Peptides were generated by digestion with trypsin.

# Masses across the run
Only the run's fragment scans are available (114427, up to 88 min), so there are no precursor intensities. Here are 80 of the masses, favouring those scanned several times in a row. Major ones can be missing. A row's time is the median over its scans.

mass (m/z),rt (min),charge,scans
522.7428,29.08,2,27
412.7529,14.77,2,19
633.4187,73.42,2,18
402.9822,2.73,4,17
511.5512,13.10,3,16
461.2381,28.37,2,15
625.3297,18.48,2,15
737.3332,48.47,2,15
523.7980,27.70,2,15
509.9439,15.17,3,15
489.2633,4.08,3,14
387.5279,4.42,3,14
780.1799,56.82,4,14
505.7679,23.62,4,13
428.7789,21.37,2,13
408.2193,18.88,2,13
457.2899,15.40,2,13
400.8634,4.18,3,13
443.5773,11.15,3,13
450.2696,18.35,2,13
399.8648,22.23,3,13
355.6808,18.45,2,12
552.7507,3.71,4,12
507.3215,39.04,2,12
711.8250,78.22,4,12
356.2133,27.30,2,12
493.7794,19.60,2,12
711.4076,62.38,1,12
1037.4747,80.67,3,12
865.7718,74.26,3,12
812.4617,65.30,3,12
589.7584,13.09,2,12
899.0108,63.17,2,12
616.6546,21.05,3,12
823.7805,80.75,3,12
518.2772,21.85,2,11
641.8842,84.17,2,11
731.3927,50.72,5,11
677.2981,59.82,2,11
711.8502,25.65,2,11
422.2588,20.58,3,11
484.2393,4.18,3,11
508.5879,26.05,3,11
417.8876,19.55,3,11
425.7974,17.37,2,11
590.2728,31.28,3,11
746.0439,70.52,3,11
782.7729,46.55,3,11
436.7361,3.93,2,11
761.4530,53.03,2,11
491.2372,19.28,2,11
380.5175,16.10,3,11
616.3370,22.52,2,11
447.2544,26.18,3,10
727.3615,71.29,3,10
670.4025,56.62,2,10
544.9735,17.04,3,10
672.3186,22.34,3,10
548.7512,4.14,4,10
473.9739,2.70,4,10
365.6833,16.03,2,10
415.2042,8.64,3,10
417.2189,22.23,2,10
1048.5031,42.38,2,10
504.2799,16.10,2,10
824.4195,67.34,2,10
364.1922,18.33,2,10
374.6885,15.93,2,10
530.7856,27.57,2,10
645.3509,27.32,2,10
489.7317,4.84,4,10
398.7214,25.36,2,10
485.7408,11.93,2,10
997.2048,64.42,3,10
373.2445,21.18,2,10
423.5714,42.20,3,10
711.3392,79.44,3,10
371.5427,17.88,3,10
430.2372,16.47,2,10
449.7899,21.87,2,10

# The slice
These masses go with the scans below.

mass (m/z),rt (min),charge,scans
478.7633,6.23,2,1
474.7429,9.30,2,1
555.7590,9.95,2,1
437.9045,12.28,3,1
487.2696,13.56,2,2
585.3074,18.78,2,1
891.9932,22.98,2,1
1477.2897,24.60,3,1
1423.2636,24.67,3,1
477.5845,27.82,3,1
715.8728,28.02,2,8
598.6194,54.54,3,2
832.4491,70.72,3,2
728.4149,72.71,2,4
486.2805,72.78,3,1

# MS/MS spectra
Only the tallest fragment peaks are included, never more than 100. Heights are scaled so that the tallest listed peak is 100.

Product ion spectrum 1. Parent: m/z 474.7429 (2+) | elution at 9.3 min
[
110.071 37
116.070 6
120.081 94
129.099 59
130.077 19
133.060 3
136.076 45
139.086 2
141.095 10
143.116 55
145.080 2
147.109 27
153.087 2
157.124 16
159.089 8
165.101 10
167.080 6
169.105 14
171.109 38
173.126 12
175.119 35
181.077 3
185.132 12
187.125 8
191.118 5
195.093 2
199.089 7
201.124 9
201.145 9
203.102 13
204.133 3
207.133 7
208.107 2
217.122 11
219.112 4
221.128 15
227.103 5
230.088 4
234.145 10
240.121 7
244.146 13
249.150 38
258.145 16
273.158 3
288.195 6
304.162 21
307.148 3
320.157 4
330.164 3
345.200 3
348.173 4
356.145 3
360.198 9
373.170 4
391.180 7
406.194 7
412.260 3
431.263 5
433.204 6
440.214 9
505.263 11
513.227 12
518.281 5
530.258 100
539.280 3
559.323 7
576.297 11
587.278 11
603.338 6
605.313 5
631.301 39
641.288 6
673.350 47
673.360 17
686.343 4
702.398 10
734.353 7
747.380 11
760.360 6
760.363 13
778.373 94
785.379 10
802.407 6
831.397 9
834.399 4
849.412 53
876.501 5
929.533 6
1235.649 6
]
Annotated peaks: 175.119 y1 +R, 304.162 y2 +E, 433.204 y3 +E, 530.258 y4 +P, 631.301 y5 +T, 778.373 y6 +F, 849.412 y7 +A, 513.227 y4-NH3, 307.148 y5-H2O(2+), 760.363 y6-H2O, 831.397 y7-H2O, 143.116 a2, 191.118 AF-CO internal, 219.112 AF internal, 227.103 PE internal, 356.145 PEE internal, 120.081 immonium F
ID: VAFTPEER - 0.99

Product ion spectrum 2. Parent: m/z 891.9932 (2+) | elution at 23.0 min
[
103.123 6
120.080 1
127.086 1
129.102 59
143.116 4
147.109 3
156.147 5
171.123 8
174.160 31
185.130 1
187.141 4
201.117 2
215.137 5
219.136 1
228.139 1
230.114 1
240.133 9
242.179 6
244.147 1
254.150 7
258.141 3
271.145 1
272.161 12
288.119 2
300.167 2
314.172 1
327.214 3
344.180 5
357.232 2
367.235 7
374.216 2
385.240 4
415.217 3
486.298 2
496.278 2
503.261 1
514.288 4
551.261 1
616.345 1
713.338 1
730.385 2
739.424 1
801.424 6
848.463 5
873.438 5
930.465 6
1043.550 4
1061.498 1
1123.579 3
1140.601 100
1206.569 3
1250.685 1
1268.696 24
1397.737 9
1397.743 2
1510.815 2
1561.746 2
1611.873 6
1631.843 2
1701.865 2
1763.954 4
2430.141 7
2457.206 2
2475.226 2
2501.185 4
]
Annotated peaks: 374.216 y3 +QAR, 503.261 y4 +E, 616.345 y5 +I, 730.385 y6 +N, 801.424 y7 +A, 930.465 y8 +E, 1043.550 y9 +I, 1140.601 y10 +P, 1268.696 y11 +K, 1397.737 y12 +E, 1510.815 y13 +L, 1611.873 y14 +T, 272.161 b3 +AVT, 514.288 b5 +LE, 1123.579 y10-NH3, 1250.685 y11-H2O, 254.150 b3-H2O, 367.235 b4-H2O, 496.278 b5-H2O, 143.116 a2, 215.137 TL internal, 314.172 IEA internal, 344.180 TLE internal
ID: AVTLEKPIEANIEQAR picked at isotope +1 - 0.99

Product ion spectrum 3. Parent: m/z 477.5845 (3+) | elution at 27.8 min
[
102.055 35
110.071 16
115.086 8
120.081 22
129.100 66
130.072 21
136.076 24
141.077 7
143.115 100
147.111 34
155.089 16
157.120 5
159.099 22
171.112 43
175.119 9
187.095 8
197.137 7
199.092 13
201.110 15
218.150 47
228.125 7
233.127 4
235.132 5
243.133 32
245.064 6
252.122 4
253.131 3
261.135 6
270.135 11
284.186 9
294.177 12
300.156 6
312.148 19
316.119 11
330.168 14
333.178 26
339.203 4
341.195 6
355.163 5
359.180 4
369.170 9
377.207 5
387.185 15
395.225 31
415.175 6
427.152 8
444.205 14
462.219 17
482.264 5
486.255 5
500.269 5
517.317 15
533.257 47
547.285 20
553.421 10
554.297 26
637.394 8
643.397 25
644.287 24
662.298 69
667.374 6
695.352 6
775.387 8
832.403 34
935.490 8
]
Annotated peaks: 147.111 y1 +K, 218.150 y2 +A, 333.178 y3 +D, 462.219 y4 +E, 533.257 y5 +A, 662.298 y6 +E, 775.387 y7 +I, 832.403 y8 +G, 171.112 b2 +AV, 500.269 b5 +LES, 444.205 y4-H2O, 644.287 y6-H2O, 395.225 b4-H2O, 482.264 b5-H2O, 143.115 a2, 243.133 LE internal, 300.156 GIE internal, 330.168 LES internal, 102.055 immonium E
ID: AVLESVGIEAEDAK - 0.99

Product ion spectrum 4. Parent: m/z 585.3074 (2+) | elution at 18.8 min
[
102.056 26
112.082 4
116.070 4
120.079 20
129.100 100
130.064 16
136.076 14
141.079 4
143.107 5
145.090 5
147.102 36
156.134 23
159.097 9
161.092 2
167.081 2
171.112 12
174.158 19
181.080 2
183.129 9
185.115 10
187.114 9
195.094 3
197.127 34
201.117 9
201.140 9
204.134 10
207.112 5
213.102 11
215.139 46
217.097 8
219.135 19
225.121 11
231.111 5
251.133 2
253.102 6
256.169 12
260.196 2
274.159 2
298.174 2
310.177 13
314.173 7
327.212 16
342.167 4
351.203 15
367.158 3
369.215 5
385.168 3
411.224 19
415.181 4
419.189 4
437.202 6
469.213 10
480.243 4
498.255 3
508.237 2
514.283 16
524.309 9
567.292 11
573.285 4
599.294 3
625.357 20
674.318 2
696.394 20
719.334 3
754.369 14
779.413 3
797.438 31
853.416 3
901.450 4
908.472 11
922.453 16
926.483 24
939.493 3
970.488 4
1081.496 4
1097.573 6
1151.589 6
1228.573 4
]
Annotated peaks: 310.177 y2 +YK, 411.224 y3 +T, 524.309 y4 +L, 625.357 y5 +T, 696.394 y6 +A, 797.438 y7 +T, 926.483 y8 +E, 908.472 y8-H2O, 225.121 b2-H2O, 102.056 a1, 215.139 a2, 136.076 immonium Y
ID: ELETATLTYK picked at isotope +1 - 0.99

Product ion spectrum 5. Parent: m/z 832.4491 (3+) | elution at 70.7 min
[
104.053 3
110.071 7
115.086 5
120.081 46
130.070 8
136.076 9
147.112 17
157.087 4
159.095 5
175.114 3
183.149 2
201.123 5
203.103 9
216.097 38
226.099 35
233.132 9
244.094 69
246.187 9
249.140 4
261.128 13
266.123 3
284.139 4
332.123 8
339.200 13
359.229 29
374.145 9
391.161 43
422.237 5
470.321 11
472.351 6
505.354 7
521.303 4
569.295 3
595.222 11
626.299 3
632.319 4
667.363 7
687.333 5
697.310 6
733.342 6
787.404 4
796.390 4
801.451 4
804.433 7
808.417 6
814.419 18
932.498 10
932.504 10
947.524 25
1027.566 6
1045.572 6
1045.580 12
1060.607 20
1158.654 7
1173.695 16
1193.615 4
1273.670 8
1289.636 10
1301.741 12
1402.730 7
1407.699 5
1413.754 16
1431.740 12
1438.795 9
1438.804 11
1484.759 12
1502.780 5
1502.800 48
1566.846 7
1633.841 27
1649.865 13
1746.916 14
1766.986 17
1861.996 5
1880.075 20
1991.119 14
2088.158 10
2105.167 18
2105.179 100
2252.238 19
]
Annotated peaks: 147.112 y1 +K, 472.351 y4 +ILV, 947.524 y9, 1060.607 y10 +I, 1173.695 y11 +L, 1301.741 y12 +Q, 1438.804 y13 +H, 1566.846 y14 +Q, 1766.986 y16 +TV, 1880.075 y17 +L, 2105.179 y19 +PQ, 2252.238 y20 +F, 244.094 b2 +NE, 391.161 b3 +F, 1991.119 y18-NH3, 2088.158 y19-NH3, 216.097 a2, 201.123 TV internal, 266.123 QH internal, 339.200 PQL internal, 104.053 immonium M, 110.071 immonium H, 120.081 immonium F
ID: NEFPQLTVQHQLIDSAAMILVK - 0.99

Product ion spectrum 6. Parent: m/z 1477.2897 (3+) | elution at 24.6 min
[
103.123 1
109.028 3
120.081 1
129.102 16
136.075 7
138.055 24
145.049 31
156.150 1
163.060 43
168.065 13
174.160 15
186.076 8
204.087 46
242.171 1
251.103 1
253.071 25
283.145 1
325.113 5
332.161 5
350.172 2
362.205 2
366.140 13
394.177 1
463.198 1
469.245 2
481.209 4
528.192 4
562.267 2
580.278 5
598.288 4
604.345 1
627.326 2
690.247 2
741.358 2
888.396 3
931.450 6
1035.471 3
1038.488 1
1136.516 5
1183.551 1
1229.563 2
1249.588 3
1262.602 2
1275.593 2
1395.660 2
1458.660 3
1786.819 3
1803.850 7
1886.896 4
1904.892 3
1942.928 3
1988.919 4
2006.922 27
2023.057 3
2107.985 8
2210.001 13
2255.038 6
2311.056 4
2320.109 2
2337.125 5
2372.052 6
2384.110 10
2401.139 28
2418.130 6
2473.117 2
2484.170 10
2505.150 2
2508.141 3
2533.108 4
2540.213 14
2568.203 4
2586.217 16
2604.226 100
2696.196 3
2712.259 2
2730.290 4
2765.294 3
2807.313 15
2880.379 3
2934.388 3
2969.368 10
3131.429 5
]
Annotated peaks: 362.205 y4, 627.326 y6 +HQ, 741.358 y7 +N, 888.396 y8 +M[Oxidation], 1035.471 y9 +F, 1136.516 y10 +T, 1249.588 y11 +L, 1803.850 y17, 1904.892 y18 +T, 350.172 b3 +VSY, 598.288 b5 +FT, 1038.488 b10, 2255.038 b21, 129.102 y1-H2O, 1786.819 y17-NH3, 1886.896 y18-H2O, 332.161 b3-H2O, 580.278 b5-H2O, 138.055 HexNAc fragment oxonium, 168.065 HexNAc-2H2O oxonium, 186.076 HexNAc-H2O oxonium, 204.087 HexNAc oxonium, 366.140 HexHexNAc oxonium, 528.192 Hex2HexNAc oxonium, 2401.139 Y0, 2604.226 Y1, 2807.313 Y2, 2969.368 Y3, 3131.429 Y4, 251.103 SY internal, 120.081 immonium F, 136.075 immonium Y
ID: VSYFTPGSAQN[Glycan:HexNAc6Hex5]LTFM[Oxidation]NHQGGTK - 0.90

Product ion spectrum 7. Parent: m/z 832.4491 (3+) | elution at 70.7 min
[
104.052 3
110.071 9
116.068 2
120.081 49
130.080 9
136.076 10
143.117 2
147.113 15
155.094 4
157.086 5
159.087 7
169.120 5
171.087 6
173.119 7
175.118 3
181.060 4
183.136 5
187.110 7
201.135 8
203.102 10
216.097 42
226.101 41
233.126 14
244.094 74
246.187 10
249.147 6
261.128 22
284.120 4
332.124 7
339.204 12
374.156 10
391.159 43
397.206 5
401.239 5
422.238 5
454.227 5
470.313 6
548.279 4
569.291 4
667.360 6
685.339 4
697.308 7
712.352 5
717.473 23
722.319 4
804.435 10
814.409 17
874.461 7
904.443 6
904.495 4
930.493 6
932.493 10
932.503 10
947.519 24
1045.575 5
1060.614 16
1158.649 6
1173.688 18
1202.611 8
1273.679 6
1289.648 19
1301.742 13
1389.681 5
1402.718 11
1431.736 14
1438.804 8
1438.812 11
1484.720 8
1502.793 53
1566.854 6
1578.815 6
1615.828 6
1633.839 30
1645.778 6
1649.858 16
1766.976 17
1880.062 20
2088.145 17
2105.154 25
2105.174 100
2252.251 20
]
Same precursor as scan 5 and at about the same time. Shared peaks include that scan's y11, y12, y13, y14, y16, y17, y19 and y20.
Annotated peaks: 147.113 y1 +K, 947.519 y9, 1060.614 y10 +I, 1173.688 y11 +L, 1301.742 y12 +Q, 1438.812 y13 +H, 1566.854 y14 +Q, 1766.976 y16 +TV, 1880.062 y17 +L, 2105.174 y19 +PQ, 2252.251 y20 +F, 244.094 b2 +NE, 391.159 b3 +F, 930.493 y9-NH3, 2088.145 y19-NH3, 216.097 a2, 339.204 PQL internal, 104.052 immonium M, 110.071 immonium H, 120.081 immonium F
ID: NEFPQLTVQHQLIDSAAMILVK - 0.99

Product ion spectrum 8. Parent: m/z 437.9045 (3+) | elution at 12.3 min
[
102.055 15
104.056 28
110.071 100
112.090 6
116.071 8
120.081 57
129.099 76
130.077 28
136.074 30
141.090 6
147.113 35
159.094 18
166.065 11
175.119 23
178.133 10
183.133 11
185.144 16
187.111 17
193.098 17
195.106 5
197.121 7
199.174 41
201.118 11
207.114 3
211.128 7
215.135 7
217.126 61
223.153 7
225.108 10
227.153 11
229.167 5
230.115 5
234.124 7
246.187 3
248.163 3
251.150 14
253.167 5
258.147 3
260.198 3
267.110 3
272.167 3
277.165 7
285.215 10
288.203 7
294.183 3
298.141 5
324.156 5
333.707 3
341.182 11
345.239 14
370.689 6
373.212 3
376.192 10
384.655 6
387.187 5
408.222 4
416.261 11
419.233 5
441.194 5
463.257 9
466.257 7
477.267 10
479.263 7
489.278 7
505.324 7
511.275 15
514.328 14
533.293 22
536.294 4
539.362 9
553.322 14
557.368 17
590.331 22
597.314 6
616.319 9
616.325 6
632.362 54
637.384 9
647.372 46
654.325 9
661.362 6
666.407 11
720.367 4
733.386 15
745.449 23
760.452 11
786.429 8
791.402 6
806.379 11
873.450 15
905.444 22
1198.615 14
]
Annotated peaks: 147.113 y1 +K, 294.183 y2 +F, 408.222 y3 +N, 479.263 y4 +A, 616.319 y5 +H, 786.429 y7 +AV, 1198.615 y10 +HFQ, 251.150 b2 +LH, 597.314 b5 +FQA, 223.153 a2, 110.071 immonium H, 120.081 immonium F
ID: LHFQAVHANFK - 0.99

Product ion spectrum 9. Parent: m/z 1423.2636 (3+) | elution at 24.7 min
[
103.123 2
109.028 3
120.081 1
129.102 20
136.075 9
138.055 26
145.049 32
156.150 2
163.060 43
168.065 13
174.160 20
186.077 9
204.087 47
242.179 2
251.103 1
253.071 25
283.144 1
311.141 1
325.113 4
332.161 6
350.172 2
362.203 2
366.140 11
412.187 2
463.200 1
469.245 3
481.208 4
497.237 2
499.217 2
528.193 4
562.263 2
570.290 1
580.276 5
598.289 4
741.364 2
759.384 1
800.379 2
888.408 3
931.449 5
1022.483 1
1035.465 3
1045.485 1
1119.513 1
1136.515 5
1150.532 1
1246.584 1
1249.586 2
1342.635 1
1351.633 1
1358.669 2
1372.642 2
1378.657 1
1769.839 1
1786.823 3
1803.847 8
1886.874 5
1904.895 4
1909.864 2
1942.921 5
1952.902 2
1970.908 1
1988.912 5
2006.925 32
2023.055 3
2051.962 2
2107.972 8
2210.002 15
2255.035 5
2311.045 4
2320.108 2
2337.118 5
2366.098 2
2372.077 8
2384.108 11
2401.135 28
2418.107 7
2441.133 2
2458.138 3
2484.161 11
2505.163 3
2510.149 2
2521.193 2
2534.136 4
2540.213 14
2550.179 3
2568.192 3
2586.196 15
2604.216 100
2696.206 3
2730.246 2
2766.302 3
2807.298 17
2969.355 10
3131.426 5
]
Annotated peaks: 362.203 y4, 741.364 y7 +NHQ, 888.408 y8 +M[Oxidation], 1035.465 y9 +F, 1136.515 y10 +T, 1803.847 y17, 1904.895 y18 +T, 2051.962 y19 +F, 350.172 b3 +VSY, 497.237 b4 +F, 598.289 b5 +T, 2255.035 b21, 129.102 y1-H2O, 1786.823 y17-NH3, 1886.874 y18-H2O, 332.161 b3-H2O, 580.276 b5-H2O, 469.245 a4, 570.290 a5, 138.055 HexNAc fragment oxonium, 168.065 HexNAc-2H2O oxonium, 186.077 HexNAc-H2O oxonium, 204.087 HexNAc oxonium, 366.140 HexHexNAc oxonium, 528.193 Hex2HexNAc oxonium, 2401.135 Y0, 2604.216 Y1, 2807.298 Y2, 2969.355 Y3, 251.103 SY internal, 283.144 YF-CO internal, 311.141 YF internal, 412.187 YFT internal, 499.217 SYFT internal, 120.081 immonium F, 136.075 immonium Y
ID: VSYFTPGSAQN[Glycan:HexNAc2Hex9]LTFM[Oxidation]NHQGGTK picked at isotope +2 - 0.90

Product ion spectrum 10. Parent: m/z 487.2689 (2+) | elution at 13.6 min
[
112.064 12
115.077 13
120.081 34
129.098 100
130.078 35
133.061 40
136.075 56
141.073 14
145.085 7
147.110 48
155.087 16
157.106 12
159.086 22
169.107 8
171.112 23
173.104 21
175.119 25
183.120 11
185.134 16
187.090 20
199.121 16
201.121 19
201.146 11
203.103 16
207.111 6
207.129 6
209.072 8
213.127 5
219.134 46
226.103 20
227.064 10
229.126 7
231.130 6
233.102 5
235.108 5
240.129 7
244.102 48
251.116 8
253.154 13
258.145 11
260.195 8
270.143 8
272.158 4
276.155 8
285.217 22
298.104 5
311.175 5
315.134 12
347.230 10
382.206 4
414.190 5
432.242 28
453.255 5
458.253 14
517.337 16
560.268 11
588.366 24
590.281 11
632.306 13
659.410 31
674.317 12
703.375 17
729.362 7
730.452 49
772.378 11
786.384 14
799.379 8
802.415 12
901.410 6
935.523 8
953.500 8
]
Annotated peaks: 260.195 y2 +IK, 347.230 y3 +S, 517.337 y5 +GL, 588.366 y6 +A, 659.410 y7 +A, 730.452 y8 +A, 315.134 b3 +DQA, 227.064 b2-NH3, 298.104 b3-NH3
ID: DQAAAGLSIK - 0.90

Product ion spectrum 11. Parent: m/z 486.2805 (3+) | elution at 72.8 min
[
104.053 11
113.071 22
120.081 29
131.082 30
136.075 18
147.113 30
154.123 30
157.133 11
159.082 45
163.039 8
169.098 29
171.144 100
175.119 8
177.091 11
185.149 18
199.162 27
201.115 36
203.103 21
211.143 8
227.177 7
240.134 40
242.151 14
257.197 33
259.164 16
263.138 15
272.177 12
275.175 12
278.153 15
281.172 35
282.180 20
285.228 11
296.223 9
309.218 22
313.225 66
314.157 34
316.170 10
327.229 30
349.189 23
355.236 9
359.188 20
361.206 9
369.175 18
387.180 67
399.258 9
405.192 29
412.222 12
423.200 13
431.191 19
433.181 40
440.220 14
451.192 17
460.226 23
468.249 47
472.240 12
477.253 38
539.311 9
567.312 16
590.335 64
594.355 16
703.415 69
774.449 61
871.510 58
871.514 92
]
Annotated peaks: 147.113 y1 +K, 278.153 y2 +M, 349.189 y3 +A, 477.253 y4 +Q, 590.335 y5 +I, 703.415 y6 +L, 774.449 y7 +A, 871.510 y8 +P, 472.240 b5, 460.226 y4-NH3, 240.134 b3-H2O, 567.312 b6-H2O, 131.082 a2, 282.180 IPA internal, 355.236 LIQ internal, 104.053 immonium M
ID: GTVVDIPALIQAMK picked at isotope +1 - 0.99

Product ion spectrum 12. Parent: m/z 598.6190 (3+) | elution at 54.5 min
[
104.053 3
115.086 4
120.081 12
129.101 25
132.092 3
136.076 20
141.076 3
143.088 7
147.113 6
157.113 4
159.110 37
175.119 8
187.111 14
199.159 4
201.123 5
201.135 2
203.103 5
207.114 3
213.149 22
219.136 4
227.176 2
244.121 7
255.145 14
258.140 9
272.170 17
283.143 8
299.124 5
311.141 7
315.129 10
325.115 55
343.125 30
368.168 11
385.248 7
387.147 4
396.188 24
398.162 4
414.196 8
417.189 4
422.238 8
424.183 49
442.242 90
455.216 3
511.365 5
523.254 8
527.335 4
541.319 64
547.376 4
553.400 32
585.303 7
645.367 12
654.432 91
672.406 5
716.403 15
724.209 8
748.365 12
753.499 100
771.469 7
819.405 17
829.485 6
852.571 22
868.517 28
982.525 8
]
Annotated peaks: 147.113 y1 +K, 422.238 y3 +FQ, 585.303 y4 +Y, 748.365 y5 +Y, 819.405 y6 +A, 187.111 b2 +SV, 258.140 b3 +A, 129.101 y1-H2O, 159.110 a2, 104.053 immonium M, 120.081 immonium F, 136.076 immonium Y
ID: SVAAEDMGTIAYYFQK - 0.90

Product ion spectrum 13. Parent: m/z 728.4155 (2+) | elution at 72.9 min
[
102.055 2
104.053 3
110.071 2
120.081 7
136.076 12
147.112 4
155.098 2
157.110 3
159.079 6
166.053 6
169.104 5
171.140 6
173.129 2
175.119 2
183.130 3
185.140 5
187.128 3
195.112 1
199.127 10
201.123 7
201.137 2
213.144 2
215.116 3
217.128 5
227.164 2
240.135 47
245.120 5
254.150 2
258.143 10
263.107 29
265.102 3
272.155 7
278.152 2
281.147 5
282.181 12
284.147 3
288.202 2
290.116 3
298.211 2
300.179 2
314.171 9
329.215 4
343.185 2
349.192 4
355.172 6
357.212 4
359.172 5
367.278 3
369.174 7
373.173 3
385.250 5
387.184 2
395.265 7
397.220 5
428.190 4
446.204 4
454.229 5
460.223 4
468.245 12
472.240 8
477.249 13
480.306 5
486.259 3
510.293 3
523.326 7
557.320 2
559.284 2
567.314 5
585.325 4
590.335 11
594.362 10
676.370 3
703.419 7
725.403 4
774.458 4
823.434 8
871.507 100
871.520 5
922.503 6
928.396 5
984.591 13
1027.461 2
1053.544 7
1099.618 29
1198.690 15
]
Annotated peaks: 147.112 y1 +K, 278.152 y2 +M, 349.192 y3 +A, 477.249 y4 +Q, 590.335 y5 +I, 703.419 y6 +L, 774.458 y7 +A, 871.507 y8 +P, 984.591 y9 +I, 1099.618 y10 +D, 1198.690 y11 +V, 159.079 b2 +GT, 258.143 b3 +V, 357.212 b4 +V, 472.240 b5 +D, 585.325 b6 +I, 460.223 y4-NH3, 240.135 b3-H2O, 454.229 b5-H2O, 567.314 b6-H2O, 173.129 TV-CO internal, 201.123 TV internal, 282.181 IPA internal, 298.211 ALI internal, 314.171 VVD internal, 395.265 IPAL internal, 523.326 PALIQ internal, 594.362 PALIQA internal, 104.053 immonium M
ID: GTVVDIPALIQAMK - 0.99

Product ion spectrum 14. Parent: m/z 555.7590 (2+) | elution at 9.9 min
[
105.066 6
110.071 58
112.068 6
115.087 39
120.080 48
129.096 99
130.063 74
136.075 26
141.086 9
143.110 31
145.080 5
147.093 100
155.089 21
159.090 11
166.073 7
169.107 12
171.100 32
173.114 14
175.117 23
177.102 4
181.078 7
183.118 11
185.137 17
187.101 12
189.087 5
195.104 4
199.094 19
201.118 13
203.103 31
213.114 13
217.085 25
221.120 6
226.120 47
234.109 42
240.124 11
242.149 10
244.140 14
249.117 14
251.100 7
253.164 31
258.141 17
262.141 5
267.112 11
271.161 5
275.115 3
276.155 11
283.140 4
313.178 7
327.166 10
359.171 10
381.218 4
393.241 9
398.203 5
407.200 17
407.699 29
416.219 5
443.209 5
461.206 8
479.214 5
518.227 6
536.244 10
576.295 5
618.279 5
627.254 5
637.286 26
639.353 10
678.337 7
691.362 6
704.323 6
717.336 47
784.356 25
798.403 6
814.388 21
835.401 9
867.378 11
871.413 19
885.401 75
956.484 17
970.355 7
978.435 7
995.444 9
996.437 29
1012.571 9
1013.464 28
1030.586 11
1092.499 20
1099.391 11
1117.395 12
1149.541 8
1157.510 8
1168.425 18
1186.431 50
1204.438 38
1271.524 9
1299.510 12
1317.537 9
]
Annotated peaks: 276.155 y2 +EK, 407.200 y3 +M, 536.244 y4 +E, 637.286 y5 +T, 784.356 y6 +F, 885.401 y7 +T, 443.209 y7(2+), 1013.464 y8 +Q, 226.120 b2 +PQ, 327.166 b3 +T, 704.323 b6 +FTE, 258.141 y2-H2O, 518.227 y4-H2O, 867.378 y7-H2O, 995.444 y8-H2O, 996.437 y8-NH3, 479.214 TFTE internal, 120.080 immonium F
ID: PQTFTEMEK - 0.99

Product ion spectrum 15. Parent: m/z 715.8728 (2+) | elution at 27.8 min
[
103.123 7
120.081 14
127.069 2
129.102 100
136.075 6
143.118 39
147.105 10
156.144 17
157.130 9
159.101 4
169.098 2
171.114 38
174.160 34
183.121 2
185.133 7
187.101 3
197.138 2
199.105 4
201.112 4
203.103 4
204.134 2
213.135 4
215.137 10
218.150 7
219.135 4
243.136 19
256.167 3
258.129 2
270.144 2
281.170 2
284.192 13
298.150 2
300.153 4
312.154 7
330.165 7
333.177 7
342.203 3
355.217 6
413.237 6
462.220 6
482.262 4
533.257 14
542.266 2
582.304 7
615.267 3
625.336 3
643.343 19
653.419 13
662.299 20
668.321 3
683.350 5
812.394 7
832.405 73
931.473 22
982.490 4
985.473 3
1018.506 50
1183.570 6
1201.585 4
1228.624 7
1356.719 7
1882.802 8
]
The same neutral mass as scan 3, at another charge and at about the same time. Shared peaks include scan 3's b2, y2, y3, y4, y5, y6 and y8.
Annotated peaks: 218.150 y2 +AK, 333.177 y3 +D, 462.220 y4 +E, 533.257 y5 +A, 662.299 y6 +E, 832.405 y8 +GI, 931.473 y9 +V, 1018.506 y10 +S, 171.114 b2 +AV, 413.237 b4 +LE, 129.102 y1-H2O, 482.262 b5-H2O, 143.118 a2, 215.137 LE-CO internal, 243.136 LE internal, 300.153 GIE internal, 312.154 LES-H2O internal, 330.165 LES internal, 342.203 VLE internal
ID: AVLESVGIEAEDAK - 0.99

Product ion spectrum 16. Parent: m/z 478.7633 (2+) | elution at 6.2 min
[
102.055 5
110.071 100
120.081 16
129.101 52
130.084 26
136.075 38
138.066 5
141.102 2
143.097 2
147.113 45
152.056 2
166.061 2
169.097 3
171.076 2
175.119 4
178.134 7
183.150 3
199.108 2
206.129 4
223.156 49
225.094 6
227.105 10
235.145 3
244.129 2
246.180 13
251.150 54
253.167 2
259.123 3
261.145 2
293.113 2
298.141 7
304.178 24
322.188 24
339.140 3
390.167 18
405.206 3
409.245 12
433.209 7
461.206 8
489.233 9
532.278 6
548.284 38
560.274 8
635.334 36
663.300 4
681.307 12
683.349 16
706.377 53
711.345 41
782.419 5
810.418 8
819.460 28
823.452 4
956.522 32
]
Annotated peaks: 147.113 y1 +K, 246.180 y2 +V, 409.245 y3 +Y, 635.334 y5 +PE, 706.377 y6 +A, 819.460 y7 +L, 251.150 b2 +HL, 322.188 b3 +A, 548.284 b5 +PE, 711.345 b6 +Y, 810.418 b7 +V, 129.101 y1-H2O, 130.084 y1-NH3, 304.178 b3-H2O, 223.156 a2, 683.349 a6, 782.419 a7, 956.522 precursor, 141.102 AP-CO internal, 169.097 AP internal, 199.108 PE-CO internal, 227.105 PE internal, 293.113 EY internal, 298.141 APE internal, 390.167 PEY internal, 461.206 APEY internal, 489.233 PEYV internal, 102.055 immonium E, 110.071 immonium H, 136.075 immonium Y
ID: HLAPEYVK - 0.99

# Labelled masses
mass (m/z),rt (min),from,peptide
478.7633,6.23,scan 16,HLAPEYVK
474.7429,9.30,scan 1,VAFTPEER
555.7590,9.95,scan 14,PQTFTEMEK
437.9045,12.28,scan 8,LHFQAVHANFK
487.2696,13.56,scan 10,DQAAAGLSIK
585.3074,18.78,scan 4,ELETATLTYK picked at isotope +1
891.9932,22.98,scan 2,AVTLEKPIEANIEQAR picked at isotope +1
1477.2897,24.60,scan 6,VSYFTPGSAQN[Glycan:HexNAc6Hex5]LTFM[Oxidation]NHQGGTK
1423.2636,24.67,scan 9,VSYFTPGSAQN[Glycan:HexNAc2Hex9]LTFM[Oxidation]NHQGGTK picked at isotope +2
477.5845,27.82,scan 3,AVLESVGIEAEDAK
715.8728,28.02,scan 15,AVLESVGIEAEDAK
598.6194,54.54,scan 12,SVAAEDMGTIAYYFQK
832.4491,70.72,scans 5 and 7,NEFPQLTVQHQLIDSAAMILVK
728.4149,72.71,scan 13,GTVVDIPALIQAMK
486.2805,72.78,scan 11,GTVVDIPALIQAMK picked at isotope +1